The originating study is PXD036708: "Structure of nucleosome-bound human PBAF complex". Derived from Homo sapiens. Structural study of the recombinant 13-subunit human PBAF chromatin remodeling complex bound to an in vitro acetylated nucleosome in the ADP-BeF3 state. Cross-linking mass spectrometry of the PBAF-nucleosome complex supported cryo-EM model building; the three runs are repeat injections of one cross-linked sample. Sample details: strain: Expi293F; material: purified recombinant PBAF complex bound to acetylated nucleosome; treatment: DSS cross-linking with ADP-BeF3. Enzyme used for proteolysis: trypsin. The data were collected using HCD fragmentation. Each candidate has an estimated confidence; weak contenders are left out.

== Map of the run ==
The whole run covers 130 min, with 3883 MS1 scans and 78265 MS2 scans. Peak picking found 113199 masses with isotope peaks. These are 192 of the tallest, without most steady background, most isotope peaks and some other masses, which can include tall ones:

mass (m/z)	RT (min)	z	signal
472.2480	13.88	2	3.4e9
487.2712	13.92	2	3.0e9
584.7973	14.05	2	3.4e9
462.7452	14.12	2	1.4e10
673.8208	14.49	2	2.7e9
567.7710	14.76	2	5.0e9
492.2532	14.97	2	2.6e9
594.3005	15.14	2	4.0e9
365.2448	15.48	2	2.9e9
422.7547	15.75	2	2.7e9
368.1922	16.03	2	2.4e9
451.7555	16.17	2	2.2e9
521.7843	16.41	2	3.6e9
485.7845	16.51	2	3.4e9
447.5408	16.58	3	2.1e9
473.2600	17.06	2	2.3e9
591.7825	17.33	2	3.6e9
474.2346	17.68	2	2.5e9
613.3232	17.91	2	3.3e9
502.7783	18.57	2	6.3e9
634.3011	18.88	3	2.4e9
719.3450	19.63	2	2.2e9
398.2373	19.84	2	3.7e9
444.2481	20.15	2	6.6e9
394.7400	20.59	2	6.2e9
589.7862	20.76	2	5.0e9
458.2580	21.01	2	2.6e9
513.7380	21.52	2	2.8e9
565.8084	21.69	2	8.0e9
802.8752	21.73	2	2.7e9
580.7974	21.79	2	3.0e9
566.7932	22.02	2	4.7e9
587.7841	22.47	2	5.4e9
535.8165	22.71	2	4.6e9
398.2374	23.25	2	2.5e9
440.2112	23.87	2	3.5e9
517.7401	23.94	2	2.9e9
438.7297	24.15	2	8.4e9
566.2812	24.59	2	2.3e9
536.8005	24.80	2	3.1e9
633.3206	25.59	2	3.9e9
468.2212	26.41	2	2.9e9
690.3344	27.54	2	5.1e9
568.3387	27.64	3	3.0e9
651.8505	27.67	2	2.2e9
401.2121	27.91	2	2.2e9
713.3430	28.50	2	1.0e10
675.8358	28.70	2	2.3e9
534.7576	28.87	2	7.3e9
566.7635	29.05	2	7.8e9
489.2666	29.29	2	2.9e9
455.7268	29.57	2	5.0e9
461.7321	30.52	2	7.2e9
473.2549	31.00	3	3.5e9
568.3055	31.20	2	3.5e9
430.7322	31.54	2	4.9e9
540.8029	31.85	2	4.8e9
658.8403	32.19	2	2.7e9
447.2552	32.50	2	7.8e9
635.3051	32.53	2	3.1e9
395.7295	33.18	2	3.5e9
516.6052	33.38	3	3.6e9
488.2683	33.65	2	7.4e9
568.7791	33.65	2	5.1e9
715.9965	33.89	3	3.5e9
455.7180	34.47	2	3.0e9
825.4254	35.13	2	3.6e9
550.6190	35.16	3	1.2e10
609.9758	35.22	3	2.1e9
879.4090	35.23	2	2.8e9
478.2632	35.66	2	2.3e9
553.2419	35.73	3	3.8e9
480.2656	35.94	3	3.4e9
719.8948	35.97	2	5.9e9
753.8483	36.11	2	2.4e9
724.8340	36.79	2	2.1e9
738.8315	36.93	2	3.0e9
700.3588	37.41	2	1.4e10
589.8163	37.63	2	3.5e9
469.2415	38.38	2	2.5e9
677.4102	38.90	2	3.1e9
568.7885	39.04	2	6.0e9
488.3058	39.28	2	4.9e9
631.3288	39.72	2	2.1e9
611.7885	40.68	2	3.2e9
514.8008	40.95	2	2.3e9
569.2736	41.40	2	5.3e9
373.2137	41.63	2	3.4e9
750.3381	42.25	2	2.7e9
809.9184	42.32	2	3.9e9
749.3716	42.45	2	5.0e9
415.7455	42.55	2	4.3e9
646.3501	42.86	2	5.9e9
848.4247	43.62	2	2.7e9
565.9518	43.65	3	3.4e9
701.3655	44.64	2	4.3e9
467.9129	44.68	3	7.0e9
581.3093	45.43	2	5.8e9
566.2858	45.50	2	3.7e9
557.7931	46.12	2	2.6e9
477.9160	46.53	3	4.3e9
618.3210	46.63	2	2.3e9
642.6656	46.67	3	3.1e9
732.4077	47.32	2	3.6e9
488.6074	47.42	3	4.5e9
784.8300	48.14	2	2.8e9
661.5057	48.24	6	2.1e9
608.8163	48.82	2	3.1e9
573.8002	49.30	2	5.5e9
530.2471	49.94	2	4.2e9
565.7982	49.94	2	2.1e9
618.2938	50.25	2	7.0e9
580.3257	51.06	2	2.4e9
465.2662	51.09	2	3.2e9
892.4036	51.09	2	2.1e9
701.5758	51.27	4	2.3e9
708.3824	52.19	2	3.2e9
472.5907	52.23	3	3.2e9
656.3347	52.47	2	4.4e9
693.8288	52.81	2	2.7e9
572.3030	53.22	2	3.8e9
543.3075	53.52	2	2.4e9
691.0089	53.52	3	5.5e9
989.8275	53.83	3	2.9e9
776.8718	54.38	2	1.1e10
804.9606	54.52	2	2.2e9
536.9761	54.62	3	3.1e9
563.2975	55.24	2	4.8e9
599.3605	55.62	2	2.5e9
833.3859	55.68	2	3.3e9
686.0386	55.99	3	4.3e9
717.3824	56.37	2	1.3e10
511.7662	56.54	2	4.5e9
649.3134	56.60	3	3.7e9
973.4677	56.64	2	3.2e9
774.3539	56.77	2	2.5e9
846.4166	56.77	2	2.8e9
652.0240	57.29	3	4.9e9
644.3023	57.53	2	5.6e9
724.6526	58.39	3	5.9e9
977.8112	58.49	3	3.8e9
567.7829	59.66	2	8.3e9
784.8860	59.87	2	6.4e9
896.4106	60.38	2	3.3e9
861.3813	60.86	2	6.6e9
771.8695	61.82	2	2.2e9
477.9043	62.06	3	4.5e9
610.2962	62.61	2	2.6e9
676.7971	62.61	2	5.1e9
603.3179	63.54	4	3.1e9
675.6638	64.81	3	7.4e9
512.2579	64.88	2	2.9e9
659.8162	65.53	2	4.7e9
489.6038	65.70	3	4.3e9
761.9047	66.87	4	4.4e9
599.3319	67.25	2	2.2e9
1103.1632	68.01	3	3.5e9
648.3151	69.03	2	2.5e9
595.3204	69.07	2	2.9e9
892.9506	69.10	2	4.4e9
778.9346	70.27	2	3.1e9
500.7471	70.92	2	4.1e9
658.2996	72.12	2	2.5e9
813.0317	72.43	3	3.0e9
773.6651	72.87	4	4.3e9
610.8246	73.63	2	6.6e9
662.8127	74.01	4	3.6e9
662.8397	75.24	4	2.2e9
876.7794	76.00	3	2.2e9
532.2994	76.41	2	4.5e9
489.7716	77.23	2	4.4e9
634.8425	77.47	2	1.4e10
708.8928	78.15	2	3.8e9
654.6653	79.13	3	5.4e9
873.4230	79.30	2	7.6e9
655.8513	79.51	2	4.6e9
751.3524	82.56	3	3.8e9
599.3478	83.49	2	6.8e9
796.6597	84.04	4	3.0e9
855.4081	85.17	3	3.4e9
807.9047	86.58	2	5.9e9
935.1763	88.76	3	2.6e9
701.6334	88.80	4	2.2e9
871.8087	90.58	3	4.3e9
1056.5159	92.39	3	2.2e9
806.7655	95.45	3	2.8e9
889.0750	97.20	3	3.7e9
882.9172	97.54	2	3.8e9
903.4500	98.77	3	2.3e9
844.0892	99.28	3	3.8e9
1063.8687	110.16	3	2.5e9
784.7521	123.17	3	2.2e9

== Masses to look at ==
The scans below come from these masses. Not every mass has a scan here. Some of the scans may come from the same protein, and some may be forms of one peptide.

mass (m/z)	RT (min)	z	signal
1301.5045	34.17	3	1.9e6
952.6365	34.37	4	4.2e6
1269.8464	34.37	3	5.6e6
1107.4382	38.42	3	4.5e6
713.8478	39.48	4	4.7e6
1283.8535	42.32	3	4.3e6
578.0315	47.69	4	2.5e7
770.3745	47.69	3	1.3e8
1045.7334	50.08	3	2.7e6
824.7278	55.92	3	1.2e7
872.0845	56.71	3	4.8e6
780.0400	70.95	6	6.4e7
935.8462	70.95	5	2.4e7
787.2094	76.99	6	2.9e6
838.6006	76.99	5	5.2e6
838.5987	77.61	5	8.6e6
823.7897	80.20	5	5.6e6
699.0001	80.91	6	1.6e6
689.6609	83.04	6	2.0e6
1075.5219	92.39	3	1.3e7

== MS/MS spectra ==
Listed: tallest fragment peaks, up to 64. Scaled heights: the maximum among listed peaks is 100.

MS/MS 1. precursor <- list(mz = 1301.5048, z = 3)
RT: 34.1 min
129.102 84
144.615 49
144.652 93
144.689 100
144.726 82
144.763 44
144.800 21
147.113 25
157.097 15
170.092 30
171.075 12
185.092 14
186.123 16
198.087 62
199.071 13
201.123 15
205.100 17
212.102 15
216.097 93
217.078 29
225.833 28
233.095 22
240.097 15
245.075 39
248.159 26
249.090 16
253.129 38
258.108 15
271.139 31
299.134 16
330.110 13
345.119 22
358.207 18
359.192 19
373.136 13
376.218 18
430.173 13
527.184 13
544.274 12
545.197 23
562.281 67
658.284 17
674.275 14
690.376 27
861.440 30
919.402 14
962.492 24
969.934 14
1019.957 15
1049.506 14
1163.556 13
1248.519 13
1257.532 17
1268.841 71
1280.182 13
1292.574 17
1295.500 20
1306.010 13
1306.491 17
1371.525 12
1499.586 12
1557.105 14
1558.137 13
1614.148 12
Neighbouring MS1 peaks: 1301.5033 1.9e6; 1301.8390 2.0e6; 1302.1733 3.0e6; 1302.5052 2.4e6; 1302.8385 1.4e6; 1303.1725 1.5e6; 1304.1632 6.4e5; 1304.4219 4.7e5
Interpretation: GGTMTDLDEQEDES[+79.9663]M[+15.9949]ETTGKDEDENSTGNKGEQTK
How sure: likely
From: SWI/SNF complex subunit SMARCC2 (SMARCC2, Q8TAQ2), if the peptide is right
Marked peaks: 147.113: y1, 248.159: y2, 376.218: y3, 562.281: y5, 690.376: y6, 861.440: y8, 962.492: y9, 1163.556: y11, 1019.957: y19^2, 1306.010: y23^2, 216.097: b3, 129.102: y1-H2O, 358.207: y3-H2O, 359.192: y3-NH3, 544.274: y5-H2O, 198.087: b3-H2O, 430.173: b5-H2O, 545.197: b6-H2O, 658.284: b7-H2O, 1268.841: parent-H3PO4^3, 1280.182: parent-CH4SO^3, 1295.500: parent-H2O^3, 373.136: int. DEQ

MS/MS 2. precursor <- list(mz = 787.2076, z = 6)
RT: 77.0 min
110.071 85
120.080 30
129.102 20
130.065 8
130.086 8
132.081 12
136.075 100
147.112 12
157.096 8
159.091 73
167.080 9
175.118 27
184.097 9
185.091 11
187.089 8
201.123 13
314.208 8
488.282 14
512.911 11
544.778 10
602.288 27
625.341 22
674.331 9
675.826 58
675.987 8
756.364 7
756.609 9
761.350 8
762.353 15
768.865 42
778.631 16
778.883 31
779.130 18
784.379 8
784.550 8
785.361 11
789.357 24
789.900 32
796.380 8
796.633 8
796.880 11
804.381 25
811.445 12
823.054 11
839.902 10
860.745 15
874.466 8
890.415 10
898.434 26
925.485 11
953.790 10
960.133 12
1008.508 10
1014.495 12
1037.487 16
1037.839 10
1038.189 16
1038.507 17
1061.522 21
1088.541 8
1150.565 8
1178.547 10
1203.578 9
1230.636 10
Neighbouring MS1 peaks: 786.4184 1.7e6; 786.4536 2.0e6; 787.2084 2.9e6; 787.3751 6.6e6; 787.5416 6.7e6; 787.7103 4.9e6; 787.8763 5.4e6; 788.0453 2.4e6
Interpretation: no confident match

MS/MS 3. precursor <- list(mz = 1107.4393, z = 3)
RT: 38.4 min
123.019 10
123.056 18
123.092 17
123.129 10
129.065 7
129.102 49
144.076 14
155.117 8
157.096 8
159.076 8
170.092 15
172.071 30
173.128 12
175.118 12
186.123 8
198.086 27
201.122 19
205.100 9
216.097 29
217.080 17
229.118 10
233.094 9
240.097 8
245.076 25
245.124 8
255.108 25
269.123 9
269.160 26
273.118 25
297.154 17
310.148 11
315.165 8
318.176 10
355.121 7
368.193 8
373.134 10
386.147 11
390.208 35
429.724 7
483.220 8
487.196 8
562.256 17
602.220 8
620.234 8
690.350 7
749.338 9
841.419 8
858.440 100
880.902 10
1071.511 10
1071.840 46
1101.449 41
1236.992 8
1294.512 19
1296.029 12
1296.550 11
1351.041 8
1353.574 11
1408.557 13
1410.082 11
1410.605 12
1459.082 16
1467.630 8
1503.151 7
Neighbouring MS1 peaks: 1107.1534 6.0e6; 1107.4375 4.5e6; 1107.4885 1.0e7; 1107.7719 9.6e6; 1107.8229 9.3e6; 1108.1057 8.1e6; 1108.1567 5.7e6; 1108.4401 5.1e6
Interpretation: [+57.0215]-GGTMTDLDEQEDESMETTGKDEDENSTGNK
How sure: long shot
From: SWI/SNF complex subunit SMARCC2 (SMARCC2, Q8TAQ2), if the peptide is right
Marked peaks: 318.176: y3, 749.338: y7, 1236.992: y22^2, 1294.512: y23^2, 1408.557: y25^2, 1459.082: y26^2, 172.071: b2, 273.118: b3, 620.234: b6, 129.102: y1-H2O, 255.108: b3-H2O, 386.147: b4-H2O, 487.196: b5-H2O, 602.220: b6-H2O, 144.076: a2, 245.124: a3, 1101.449: parent-H2O^3, 355.121: int. DEQ-H2O, 373.134: int. DEQ

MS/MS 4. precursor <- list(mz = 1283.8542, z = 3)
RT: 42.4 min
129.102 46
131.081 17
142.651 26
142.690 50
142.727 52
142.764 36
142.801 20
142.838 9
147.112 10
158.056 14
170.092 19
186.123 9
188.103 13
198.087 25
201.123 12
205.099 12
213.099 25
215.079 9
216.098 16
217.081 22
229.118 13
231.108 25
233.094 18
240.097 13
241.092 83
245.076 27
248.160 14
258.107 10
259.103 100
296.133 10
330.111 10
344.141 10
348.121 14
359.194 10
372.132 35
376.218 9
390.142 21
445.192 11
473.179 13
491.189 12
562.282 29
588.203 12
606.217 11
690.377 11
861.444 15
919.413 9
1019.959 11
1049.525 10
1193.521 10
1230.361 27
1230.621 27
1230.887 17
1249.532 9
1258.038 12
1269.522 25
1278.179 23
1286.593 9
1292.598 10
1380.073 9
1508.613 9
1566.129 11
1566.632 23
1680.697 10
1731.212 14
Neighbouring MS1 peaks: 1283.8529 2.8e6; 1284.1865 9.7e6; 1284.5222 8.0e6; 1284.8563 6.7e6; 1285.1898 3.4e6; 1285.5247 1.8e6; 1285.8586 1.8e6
Interpretation: [+43.0058]-GGTMTDLDEQEDESMETTGKDEDENSTGNKGEQTK
How sure: very likely
From: SWI/SNF complex subunit SMARCC2 (SMARCC2, Q8TAQ2)
Marked peaks: 147.112: y1, 248.160: y2, 376.218: y3, 562.282: y5, 690.377: y6, 861.444: y8, 1049.525: y10, 1292.598: y12, 1019.959: y19^2, 1193.521: y22^2, 1258.038: y23^2, 1380.073: y25^2, 1508.613: y27^2, 1566.129: y28^2, 158.056: b2, 259.103: b3, 390.142: b4, 491.189: b5, 606.217: b6, 129.102: y1-H2O, 359.194: y3-NH3, 1249.532: y23-NH3^2, 241.092: b3-H2O, 372.132: b4-H2O, 473.179: b5-H2O, 588.203: b6-H2O, 231.108: a3, 1278.179: parent-NH3^3, 186.123: int. GK, 201.123: int. DL-CO, 205.099: int. TM-CO, 217.081: int. TD, 229.118: int. DL, 233.094: int. TM, 240.097: int. EQ-H2O, 245.076: int. DE, 258.107: int. EQ, 330.111: int. MTD-H2O, 348.121: int. MTD, 445.192: int. TDLD, 1566.632: y28^2 13C

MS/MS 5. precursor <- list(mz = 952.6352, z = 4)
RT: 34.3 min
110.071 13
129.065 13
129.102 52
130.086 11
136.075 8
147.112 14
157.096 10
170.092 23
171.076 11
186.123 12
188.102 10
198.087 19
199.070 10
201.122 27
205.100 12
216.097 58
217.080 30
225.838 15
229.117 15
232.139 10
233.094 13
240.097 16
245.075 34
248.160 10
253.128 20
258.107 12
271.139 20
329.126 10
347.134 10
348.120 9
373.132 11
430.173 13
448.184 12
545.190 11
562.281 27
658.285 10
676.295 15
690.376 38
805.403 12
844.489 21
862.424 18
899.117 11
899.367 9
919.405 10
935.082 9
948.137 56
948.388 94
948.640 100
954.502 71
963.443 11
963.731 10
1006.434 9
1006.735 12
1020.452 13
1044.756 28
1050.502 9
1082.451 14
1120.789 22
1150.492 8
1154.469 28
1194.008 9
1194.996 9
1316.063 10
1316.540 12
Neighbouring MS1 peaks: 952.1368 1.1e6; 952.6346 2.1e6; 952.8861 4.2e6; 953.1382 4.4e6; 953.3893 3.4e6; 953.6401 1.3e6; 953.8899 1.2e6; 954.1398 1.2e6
Compared with scan 4, this peptide measures about 42.03 Da lighter. Shared peaks include that scan's y1, y2, y5 and y6.
Interpretation: GGTMTDLDEQEDESMETTGKDEDENSTGN[+0.9840]KGEQTK
How sure: near certain
From: SWI/SNF complex subunit SMARCC2 (SMARCC2, Q8TAQ2)
Marked peaks: 147.112: y1, 248.160: y2, 562.281: y5, 690.376: y6, 805.403: y7, 862.424: y8, 1050.502: y10, 919.405: y17^2, 1020.452: y19^2, 1150.492: y21^2, 1194.008: y22^2, 1044.756: y28^3, 1082.451: y29^3, 1120.789: y30^3, 1154.469: y31^3, 216.097: b3, 347.134: b4, 448.184: b5, 676.295: b7, 129.102: y1-H2O, 130.086: y1-NH3, 198.087: b3-H2O, 329.126: b4-H2O, 430.173: b5-H2O, 658.285: b7-H2O, 188.102: a3, 948.137: parent-H2O^4, 948.388: parent-NH3^4, 186.123: int. GK, 199.070: int. TD-H2O, 201.122: int. DL-CO, 205.100: int. TM-CO, 217.080: int. TD, 229.117: int. DL, 233.094: int. TM, 240.097: int. EQ-H2O, 245.075: int. DE, 258.107: int. EQ, 348.120: int. MTD, 373.132: int. DEQ, 948.640: parent-NH3^4 13C

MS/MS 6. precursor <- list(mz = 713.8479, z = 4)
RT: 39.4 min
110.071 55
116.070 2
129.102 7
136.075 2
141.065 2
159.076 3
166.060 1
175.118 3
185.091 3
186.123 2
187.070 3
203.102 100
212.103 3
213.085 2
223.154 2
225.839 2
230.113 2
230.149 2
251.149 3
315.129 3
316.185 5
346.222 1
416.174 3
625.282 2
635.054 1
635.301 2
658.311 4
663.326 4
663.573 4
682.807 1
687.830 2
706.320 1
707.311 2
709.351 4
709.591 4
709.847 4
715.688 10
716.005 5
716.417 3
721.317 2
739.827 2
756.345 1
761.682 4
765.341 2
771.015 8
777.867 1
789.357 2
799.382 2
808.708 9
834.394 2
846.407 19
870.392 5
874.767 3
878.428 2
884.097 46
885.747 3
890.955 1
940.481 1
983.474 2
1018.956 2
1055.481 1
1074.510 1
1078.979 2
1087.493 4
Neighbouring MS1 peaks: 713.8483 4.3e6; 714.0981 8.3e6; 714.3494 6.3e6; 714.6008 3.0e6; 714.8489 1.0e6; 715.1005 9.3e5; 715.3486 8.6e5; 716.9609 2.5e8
Interpretation: GEQTKNPDLHEDNVTEQTHHIIIPS
How sure: near certain
From: SWI/SNF complex subunit SMARCC2 (SMARCC2, Q8TAQ2)
Marked peaks: 203.102: y2, 316.185: y3, 187.070: b2, 315.129: b3, 416.174: b4, 658.311: b6, 870.392: b8, 983.474: b9, 682.807: b12^2, 739.827: b13^2, 789.357: b14^2, 1018.956: b18^2, 1087.493: b19^2, 771.015: b20^3, 808.708: b21^3, 846.407: b22^3, 884.097: b23^3, 185.091: y2-H2O, 1078.979: b19-NH3^2, 159.076: a2, 709.351: parent-H2O^4, 709.591: parent-NH3^4, 212.103: int. NP, 213.085: int. PD, 223.154: int. LH-CO, 230.113: int. QT, 230.149: int. TK, 251.149: int. LH, 110.071: Imm-H, 709.847: parent-NH3^4 13C

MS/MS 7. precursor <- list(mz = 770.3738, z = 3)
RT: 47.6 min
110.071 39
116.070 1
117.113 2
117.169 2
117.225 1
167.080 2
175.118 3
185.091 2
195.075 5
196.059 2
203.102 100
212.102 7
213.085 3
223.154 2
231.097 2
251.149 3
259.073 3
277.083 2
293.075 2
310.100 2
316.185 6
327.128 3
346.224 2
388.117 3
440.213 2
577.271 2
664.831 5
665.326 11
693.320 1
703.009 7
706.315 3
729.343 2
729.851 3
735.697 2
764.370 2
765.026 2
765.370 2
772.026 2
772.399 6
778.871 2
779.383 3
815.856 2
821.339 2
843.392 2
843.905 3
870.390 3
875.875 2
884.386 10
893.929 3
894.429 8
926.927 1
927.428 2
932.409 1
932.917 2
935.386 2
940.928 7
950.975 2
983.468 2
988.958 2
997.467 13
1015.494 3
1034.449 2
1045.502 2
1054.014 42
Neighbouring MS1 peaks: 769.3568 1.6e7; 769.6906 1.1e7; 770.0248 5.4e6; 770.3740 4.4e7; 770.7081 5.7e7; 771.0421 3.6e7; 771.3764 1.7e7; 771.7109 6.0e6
Compared with scan 6, the neutral mass is about 543.26 Da lighter. The peaks in common include that scan's y2 and y3. Shifted by that mass, divided by the ion's charge: scan 6's b8 to 327.128 (b3 here), b9 to 440.213 (b4 here), b19^2 to 815.856 (b14^2 here).
Interpretation: NPDLHEDNVTEQTHHIIIPS
How sure: near certain
From: SWI/SNF complex subunit SMARCC2 (SMARCC2, Q8TAQ2)
Marked peaks: 203.102: y2, 316.185: y3, 212.102: b2, 327.128: b3, 440.213: b4, 577.271: b5, 706.315: b6, 821.339: b7, 935.386: b8, 1034.449: b9, 815.856: b14^2, 884.386: b15^2, 940.928: b16^2, 997.467: b17^2, 1054.014: b18^2, 185.091: y2-H2O, 195.075: b2-NH3, 310.100: b3-NH3, 875.875: b15-NH3^2, 932.409: b16-NH3^2, 988.958: b17-NH3^2, 1045.502: b18-NH3^2, 764.370: parent-H2O^3, 213.085: int. PD, 223.154: int. LH-CO, 231.097: int. TE, 251.149: int. LH, 110.071: Imm-H, 932.917: b16-NH3^2 13C

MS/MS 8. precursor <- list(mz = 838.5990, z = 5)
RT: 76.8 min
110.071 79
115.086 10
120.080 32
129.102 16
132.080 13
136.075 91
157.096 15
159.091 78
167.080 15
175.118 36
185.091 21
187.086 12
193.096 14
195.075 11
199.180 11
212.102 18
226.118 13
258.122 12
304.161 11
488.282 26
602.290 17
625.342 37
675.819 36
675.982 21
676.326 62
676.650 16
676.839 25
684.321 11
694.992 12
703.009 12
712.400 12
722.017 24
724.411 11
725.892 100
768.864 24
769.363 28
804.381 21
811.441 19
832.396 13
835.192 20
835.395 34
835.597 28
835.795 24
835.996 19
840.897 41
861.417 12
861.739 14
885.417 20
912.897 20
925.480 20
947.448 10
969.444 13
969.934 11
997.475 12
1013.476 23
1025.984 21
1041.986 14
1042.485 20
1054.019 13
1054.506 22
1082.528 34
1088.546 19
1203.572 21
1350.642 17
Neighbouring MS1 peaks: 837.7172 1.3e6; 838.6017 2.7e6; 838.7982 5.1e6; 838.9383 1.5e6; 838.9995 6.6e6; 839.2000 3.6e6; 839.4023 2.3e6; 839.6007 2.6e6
Interpretation: NPDLH[+57.0215]EDNVTEQTHHIIIPSYAAWFDYNSVHAIER
How sure: long shot
Competing matches: NPDLHEDNVTEQTH[+57.0215]HIIIPSYAAWFDYNSVHAIER (long shot); NPDLHEDNVTEQTHH[+57.0215]IIIPSYAAWFDYNSVHAIER (long shot); NPDLHE[+57.0215]DNVTEQTHHIIIPSYAAWFDYNSVHAIER (long shot)
Too few site-determining ions to place the modification firmly.
From: SWI/SNF complex subunit SMARCC2 (SMARCC2, Q8TAQ2), if the peptide is right
Marked peaks, taking the likeliest candidate: 175.118: y1, 304.161: y2, 488.282: y4, 625.342: y5, 724.411: y6, 811.441: y7, 925.480: y8, 1088.546: y9, 1203.572: y10, 602.290: y10^2, 1350.642: y11, 675.819: y11^2, 768.864: y12^2, 804.381: y13^2, 1013.476: y17^2, 675.982: y17^3, 212.102: b2, 912.897: b15^2, 969.444: b16^2, 1025.984: b17^2, 684.321: b17^3, 1082.528: b18^2, 722.017: b18^3, 861.417: b22^3, 195.075: b2-NH3, 835.192: parent-NH3^5, 157.096: int. PS-CO, 167.080: int. PS-H2O, 185.091: int. PS, 258.122: int. AW, 110.071: Imm-H, 120.080: Imm-F, 136.075: Imm-Y, 159.091: Imm-W, 769.363: y12^2 13C, 835.395: parent-NH3^5 13C, 835.597: parent-NH3^5 13C2, 835.795: parent-NH3^5 13C3

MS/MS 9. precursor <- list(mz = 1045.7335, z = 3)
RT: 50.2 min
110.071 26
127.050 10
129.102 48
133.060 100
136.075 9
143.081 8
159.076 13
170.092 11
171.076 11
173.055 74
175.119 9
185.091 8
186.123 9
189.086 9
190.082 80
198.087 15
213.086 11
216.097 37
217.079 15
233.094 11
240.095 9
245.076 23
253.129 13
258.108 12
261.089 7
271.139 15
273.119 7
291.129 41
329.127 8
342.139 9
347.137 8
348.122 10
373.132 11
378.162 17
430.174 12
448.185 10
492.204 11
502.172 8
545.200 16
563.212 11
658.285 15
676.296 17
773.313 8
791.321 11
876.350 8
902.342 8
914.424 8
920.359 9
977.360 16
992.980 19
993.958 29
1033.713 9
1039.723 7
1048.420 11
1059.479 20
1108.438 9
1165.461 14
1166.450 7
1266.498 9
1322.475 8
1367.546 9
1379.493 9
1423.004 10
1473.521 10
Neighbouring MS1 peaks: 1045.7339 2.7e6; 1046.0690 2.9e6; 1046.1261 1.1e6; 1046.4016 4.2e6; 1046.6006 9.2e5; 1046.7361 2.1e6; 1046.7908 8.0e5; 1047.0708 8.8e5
Compared with scan 5, this peptide measures about 672.33 Da lighter. The peaks in common include that scan's b3, b4, b5 and b7. Moved by the same mass: that scan's y10 to 378.162 (y4 here).
Interpretation: GGTMTDLDEQEDESMETTGKDEDENSTGN
How sure: near certain
From: SWI/SNF complex subunit SMARCC2 (SMARCC2, Q8TAQ2)
Marked peaks: 133.060: y1, 190.082: y2, 291.129: y3, 378.162: y4, 492.204: y5, 1108.438: y10, 1165.461: y11, 1266.498: y12, 1367.546: y13, 216.097: b3, 347.137: b4, 448.185: b5, 563.212: b6, 676.296: b7, 791.321: b8, 920.359: b9, 1048.420: b10, 173.055: y2-NH3, 273.119: y3-H2O, 198.087: b3-H2O, 329.127: b4-H2O, 430.174: b5-H2O, 545.200: b6-H2O, 658.285: b7-H2O, 773.313: b8-H2O, 1039.723: parent-H2O^3, 159.076: int. GT, 171.076: int. ST-H2O, 186.123: int. GK, 189.086: int. ST, 217.079: int. TD, 233.094: int. TM, 240.095: int. EQ-H2O, 245.076: int. DE, 258.108: int. EQ, 261.089: int. ME, 348.122: int. MTD, 373.132: int. DEQ

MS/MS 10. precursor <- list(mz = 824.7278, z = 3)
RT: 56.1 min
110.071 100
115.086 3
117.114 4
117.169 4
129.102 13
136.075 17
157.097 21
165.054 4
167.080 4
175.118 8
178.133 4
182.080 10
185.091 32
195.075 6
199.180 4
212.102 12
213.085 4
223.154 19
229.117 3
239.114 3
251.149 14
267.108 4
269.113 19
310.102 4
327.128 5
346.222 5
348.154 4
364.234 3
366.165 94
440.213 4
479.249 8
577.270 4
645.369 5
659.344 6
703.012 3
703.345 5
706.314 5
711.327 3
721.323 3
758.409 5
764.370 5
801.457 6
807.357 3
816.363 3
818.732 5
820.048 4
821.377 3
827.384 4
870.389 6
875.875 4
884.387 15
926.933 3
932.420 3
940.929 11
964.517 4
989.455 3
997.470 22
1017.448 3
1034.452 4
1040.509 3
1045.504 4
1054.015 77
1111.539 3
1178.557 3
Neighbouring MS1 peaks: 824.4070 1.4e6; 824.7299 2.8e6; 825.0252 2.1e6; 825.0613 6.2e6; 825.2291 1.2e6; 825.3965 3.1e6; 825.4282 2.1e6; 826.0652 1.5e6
Compared with scan 7, the neutral mass is about 163.06 Da heavier. The peaks in common include that scan's b4, b5, b6, b9, b15^2, b16^2, b17^2 and b18^2. Moved by the same mass: that scan's y2 to 366.165 (y3 here), y3 to 479.249 (y4 here).
Interpretation: NPDLHEDNVTEQTHHIIIPSY
How sure: near certain
From: SWI/SNF complex subunit SMARCC2 (SMARCC2, Q8TAQ2)
Marked peaks: 182.080: y1, 269.113: y2, 366.165: y3, 479.249: y4, 212.102: b2, 327.128: b3, 440.213: b4, 577.270: b5, 706.314: b6, 1034.452: b9, 884.387: b15^2, 940.929: b16^2, 997.470: b17^2, 1054.015: b18^2, 348.154: y3-H2O, 195.075: b2-NH3, 310.102: b3-NH3, 875.875: b15-NH3^2, 932.420: b16-NH3^2, 1045.504: b18-NH3^2, 818.732: parent-H2O^3, 157.097: int. PS-CO, 167.080: int. PS-H2O, 185.091: int. PS, 213.085: int. PD, 223.154: int. LH-CO, 229.117: int. DL, 239.114: int. TH, 251.149: int. LH, 267.108: int. HE, 364.234: int. HII, 110.071: Imm-H, 136.075: Imm-Y

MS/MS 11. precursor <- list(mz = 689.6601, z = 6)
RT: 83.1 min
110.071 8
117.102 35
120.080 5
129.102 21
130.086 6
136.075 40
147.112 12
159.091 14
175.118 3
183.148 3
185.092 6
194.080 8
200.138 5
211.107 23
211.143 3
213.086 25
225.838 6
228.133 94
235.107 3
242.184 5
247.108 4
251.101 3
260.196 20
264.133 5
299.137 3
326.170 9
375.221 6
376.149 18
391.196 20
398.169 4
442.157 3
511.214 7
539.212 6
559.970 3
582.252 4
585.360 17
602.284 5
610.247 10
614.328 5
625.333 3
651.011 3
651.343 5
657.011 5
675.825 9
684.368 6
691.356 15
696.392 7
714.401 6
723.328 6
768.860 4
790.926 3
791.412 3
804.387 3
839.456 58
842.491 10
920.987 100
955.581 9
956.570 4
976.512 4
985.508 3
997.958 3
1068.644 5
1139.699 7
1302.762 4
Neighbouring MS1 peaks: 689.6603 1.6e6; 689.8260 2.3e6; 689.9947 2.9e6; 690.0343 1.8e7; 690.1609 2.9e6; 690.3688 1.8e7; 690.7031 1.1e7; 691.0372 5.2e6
Interpretation: N[+0.9840]PDLHEDNVTEQTHHIIIPSYAAWFDYNSVHAIER
How sure: toss-up
From: SWI/SNF complex subunit SMARCC2 (SMARCC2, Q8TAQ2), if the peptide is right
Marked peaks: 175.118: y1, 625.333: y5, 602.284: y10^2, 675.825: y11^2, 768.860: y12^2, 804.387: y13^2, 213.086: b2, 997.958: b17^2, 185.092: a2, 110.071: Imm-H, 120.080: Imm-F, 136.075: Imm-Y, 159.091: Imm-W

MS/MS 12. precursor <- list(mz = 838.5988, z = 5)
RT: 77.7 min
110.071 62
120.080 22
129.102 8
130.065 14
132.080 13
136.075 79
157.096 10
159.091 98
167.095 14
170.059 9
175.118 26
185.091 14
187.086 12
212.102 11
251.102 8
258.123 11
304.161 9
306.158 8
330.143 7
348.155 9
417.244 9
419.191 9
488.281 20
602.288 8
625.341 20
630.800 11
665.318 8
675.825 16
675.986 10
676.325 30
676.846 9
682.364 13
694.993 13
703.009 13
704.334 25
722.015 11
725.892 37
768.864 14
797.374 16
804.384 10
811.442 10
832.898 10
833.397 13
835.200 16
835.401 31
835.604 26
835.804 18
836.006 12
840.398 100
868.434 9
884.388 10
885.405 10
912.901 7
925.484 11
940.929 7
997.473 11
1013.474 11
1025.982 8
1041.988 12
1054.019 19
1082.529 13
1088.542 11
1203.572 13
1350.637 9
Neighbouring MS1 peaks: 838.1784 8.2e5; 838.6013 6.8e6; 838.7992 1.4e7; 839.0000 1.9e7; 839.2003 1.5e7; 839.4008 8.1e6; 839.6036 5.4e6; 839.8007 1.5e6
Interpretation: unknown

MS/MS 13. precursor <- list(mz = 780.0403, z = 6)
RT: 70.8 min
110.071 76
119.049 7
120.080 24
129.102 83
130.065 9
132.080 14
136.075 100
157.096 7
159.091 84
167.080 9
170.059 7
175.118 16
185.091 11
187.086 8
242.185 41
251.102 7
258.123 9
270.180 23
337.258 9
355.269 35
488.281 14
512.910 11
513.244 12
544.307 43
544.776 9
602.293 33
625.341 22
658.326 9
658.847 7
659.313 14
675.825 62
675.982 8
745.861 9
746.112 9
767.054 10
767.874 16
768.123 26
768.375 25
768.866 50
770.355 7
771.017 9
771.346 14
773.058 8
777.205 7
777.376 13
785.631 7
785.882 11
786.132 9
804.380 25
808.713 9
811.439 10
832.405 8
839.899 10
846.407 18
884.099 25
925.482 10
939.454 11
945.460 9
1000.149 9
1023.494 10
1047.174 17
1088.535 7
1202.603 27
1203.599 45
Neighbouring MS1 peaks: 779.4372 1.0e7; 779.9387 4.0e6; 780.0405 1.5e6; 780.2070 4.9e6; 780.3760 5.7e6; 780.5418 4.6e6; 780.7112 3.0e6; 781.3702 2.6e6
Relative to scan 6, the neutral mass is about 1822.84 Da heavier. Shared peaks include that scan's b6, b20^3, b21^3, b22^3 and b23^3.
Interpretation: GEQTKNPDLHEDNVTEQTHHIIIPSYAAWFDYNSVHAIER
How sure: very likely
From: SWI/SNF complex subunit SMARCC2 (SMARCC2, Q8TAQ2)
Marked peaks: 175.118: y1, 488.281: y4, 625.341: y5, 811.439: y7, 925.482: y8, 1088.535: y9, 544.776: y9^2, 602.293: y10^2, 675.825: y11^2, 768.866: y12^2, 512.910: y12^3, 804.380: y13^2, 675.982: y17^3, 658.326: b6, 839.899: b15^2, 771.017: b20^3, 808.713: b21^3, 846.407: b22^3, 884.099: b23^3, 945.460: b25^3, 1023.494: b27^3, 1047.174: b28^3, 777.205: parent-NH3^6, 157.096: int. PS-CO, 167.080: int. PS-H2O, 185.091: int. PS, 251.102: int. SY, 258.123: int. AW, 110.071: Imm-H, 120.080: Imm-F, 136.075: Imm-Y, 159.091: Imm-W, 513.244: y12^3 13C, 771.346: b20^3 13C, 777.376: parent-NH3^6 13C

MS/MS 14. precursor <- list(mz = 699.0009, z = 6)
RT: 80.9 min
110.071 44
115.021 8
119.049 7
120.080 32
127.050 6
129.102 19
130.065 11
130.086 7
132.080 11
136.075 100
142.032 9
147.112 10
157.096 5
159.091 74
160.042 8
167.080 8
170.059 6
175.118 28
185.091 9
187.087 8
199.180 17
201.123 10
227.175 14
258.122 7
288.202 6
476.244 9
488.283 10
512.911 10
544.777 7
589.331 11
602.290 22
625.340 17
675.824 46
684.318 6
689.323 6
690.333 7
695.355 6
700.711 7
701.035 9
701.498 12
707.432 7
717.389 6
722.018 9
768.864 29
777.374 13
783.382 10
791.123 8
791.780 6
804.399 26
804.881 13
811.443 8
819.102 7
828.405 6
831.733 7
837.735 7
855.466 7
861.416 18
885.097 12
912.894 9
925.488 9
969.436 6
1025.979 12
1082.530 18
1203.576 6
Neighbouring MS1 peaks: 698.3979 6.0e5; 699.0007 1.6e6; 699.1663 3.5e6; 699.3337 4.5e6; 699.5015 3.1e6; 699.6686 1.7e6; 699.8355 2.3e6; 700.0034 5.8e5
Interpretation: NPDLH[+57.0215]EDNVTEQTHHIIIPSYAAWFDYNSVHAIER
How sure: long shot
Competing matches: [+57.0215]-NPDLHEDNVTEQTHHIIIPSYAAWFDYNSVHAIER (long shot); NPDLHEDNVTEQTH[+57.0215]HIIIPSYAAWFDYNSVHAIER (long shot); NPDLHEDNVTEQTHH[+57.0215]IIIPSYAAWFDYNSVHAIER (long shot)
Too few site-determining ions to place the modification firmly.
From: SWI/SNF complex subunit SMARCC2 (SMARCC2, Q8TAQ2), if the peptide is right
Marked peaks, taking the likeliest candidate: 175.118: y1, 488.283: y4, 625.340: y5, 811.443: y7, 925.488: y8, 544.777: y9^2, 1203.576: y10, 602.290: y10^2, 675.824: y11^2, 768.864: y12^2, 512.911: y12^3, 912.894: b15^2, 969.436: b16^2, 1025.979: b17^2, 684.318: b17^3, 1082.530: b18^2, 722.018: b18^3, 783.382: b20^3, 837.735: b21^3, 861.416: b22^3, 885.097: b23^3, 157.096: int. PS-CO, 167.080: int. PS-H2O, 185.091: int. PS, 199.180: int. II-CO, 201.123: int. VT, 227.175: int. II, 258.122: int. AW, 110.071: Imm-H, 120.080: Imm-F, 136.075: Imm-Y, 159.091: Imm-W

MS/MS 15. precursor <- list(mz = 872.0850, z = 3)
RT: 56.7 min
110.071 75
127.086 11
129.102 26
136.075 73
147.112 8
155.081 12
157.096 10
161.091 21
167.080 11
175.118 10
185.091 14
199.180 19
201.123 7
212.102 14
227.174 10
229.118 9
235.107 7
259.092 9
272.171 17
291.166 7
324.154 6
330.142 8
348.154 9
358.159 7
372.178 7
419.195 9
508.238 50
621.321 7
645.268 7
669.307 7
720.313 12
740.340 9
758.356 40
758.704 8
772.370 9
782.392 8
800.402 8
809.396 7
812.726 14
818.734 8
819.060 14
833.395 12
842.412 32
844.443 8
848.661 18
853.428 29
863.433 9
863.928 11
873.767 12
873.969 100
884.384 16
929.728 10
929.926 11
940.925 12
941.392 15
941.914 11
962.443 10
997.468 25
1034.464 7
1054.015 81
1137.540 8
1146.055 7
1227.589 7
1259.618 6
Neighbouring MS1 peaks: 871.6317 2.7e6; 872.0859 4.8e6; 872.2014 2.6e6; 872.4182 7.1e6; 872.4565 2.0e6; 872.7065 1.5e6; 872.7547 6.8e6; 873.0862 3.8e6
Relative to scan 10, the neutral mass is about 142.07 Da heavier. The peaks in common include that scan's b2, b15^2, b16^2, b17^2 and b18^2. Moved by the same mass: scan 10's y1 to 324.154 (y3 here), y3 to 508.238 (y5 here), y4 to 621.321 (y6 here).
Interpretation: NPDLHEDNVTEQTHHIIIPSYAA
How sure: very likely
From: SWI/SNF complex subunit SMARCC2 (SMARCC2, Q8TAQ2)
Marked peaks: 161.091: y2, 324.154: y3, 508.238: y5, 621.321: y6, 212.102: b2, 884.384: b15^2, 940.925: b16^2, 997.468: b17^2, 1054.015: b18^2, 1146.055: b20^2, 1227.589: b21^2, 782.392: y14-NH3^2, 1137.540: b20-NH3^2, 330.142: int. PSY-H2O, 348.154: int. PSY, 110.071: Imm-H, 136.075: Imm-Y

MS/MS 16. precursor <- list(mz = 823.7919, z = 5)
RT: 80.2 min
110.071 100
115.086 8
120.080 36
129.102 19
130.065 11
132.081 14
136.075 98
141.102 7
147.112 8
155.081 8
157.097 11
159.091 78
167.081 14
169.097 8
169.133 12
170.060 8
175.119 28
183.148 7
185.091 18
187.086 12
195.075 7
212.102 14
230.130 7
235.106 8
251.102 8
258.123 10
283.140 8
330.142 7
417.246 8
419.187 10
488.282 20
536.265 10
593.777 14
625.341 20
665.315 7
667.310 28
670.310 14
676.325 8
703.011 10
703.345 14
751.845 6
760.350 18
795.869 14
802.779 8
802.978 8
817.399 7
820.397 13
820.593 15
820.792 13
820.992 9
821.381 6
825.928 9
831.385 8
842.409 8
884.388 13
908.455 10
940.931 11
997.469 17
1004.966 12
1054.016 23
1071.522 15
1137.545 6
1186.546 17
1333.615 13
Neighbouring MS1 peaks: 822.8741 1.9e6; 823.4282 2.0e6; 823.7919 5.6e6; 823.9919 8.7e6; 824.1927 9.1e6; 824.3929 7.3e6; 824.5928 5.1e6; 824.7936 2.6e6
Interpretation: NPDLHEDNVTEQTHHIIIPSYAAWFDYN[-17.0265]SVHAIER
How sure: toss-up
From: SWI/SNF complex subunit SMARCC2 (SMARCC2, Q8TAQ2), if the peptide is right
Marked peaks: 175.119: y1, 417.246: y3, 488.282: y4, 625.341: y5, 908.455: y8, 1071.522: y9, 536.265: y9^2, 1186.546: y10, 593.777: y10^2, 1333.615: y11, 667.310: y11^2, 760.350: y12^2, 795.869: y13^2, 831.385: y14^2, 1004.966: y17^2, 670.310: y17^3, 212.102: b2, 884.388: b15^2, 940.931: b16^2, 997.469: b17^2, 665.315: b17^3, 1054.016: b18^2, 703.011: b18^3, 842.409: b22^3, 195.075: b2-NH3, 1137.545: b20-NH3^2, 157.097: int. PS-CO, 167.081: int. PS-H2O, 185.091: int. PS, 230.130: int. AW-CO, 235.106: int. YA, 251.102: int. SY, 258.123: int. AW, 110.071: Imm-H, 120.080: Imm-F, 136.075: Imm-Y, 159.091: Imm-W, 703.345: b18^3 13C

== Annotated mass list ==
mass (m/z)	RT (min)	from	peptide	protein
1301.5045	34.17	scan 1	GGTMTDLDEQEDES[+79.9663]M[+15.9949]ETTGKDEDENSTGNKGEQTK (uncertain)	SMARCC2, if the peptide is right
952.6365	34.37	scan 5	GGTMTDLDEQEDESMETTGKDEDENSTGN[+0.9840]KGEQTK	SMARCC2
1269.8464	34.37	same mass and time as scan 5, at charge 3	GGTMTDLDEQEDESMETTGKDEDENSTGN[+0.9840]KGEQTK	SMARCC2
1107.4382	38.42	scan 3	[+57.0215]-GGTMTDLDEQEDESMETTGKDEDENSTGNK (only a guess)	SMARCC2, if the peptide is right
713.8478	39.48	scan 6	GEQTKNPDLHEDNVTEQTHHIIIPS	SMARCC2
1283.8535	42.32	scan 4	[+43.0058]-GGTMTDLDEQEDESMETTGKDEDENSTGNKGEQTK	SMARCC2
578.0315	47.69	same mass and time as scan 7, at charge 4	NPDLHEDNVTEQTHHIIIPS	SMARCC2
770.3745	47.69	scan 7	NPDLHEDNVTEQTHHIIIPS	SMARCC2
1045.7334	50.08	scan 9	GGTMTDLDEQEDESMETTGKDEDENSTGN	SMARCC2
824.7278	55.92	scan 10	NPDLHEDNVTEQTHHIIIPSY	SMARCC2
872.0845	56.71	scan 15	NPDLHEDNVTEQTHHIIIPSYAA	SMARCC2
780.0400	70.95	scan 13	GEQTKNPDLHEDNVTEQTHHIIIPSYAAWFDYNSVHAIER	SMARCC2
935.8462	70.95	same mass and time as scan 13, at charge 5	GEQTKNPDLHEDNVTEQTHHIIIPSYAAWFDYNSVHAIER	SMARCC2
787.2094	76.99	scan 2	no label	-
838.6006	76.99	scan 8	NPDLH[+57.0215]EDNVTEQTHHIIIPSYAAWFDYNSVHAIER (only a guess)	SMARCC2, if the peptide is right
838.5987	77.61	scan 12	no label	-
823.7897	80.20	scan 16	NPDLHEDNVTEQTHHIIIPSYAAWFDYN[-17.0265]SVHAIER (only a guess)	SMARCC2, if the peptide is right
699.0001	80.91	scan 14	NPDLH[+57.0215]EDNVTEQTHHIIIPSYAAWFDYNSVHAIER (only a guess)	SMARCC2, if the peptide is right
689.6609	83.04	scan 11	N[+0.9840]PDLHEDNVTEQTHHIIIPSYAAWFDYNSVHAIER (uncertain)	SMARCC2, if the peptide is right
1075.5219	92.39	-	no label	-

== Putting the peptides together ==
- Scans 4, 5, 6, 7, 9, 10, 13 and 15: 7 peptides of SWI/SNF complex subunit SMARCC2 (SMARCC2, Q8TAQ2). These scans cover residues 374-443 of its 1214 residues. Scans 1, 3, 8, 11, 14 and 16 may belong here too.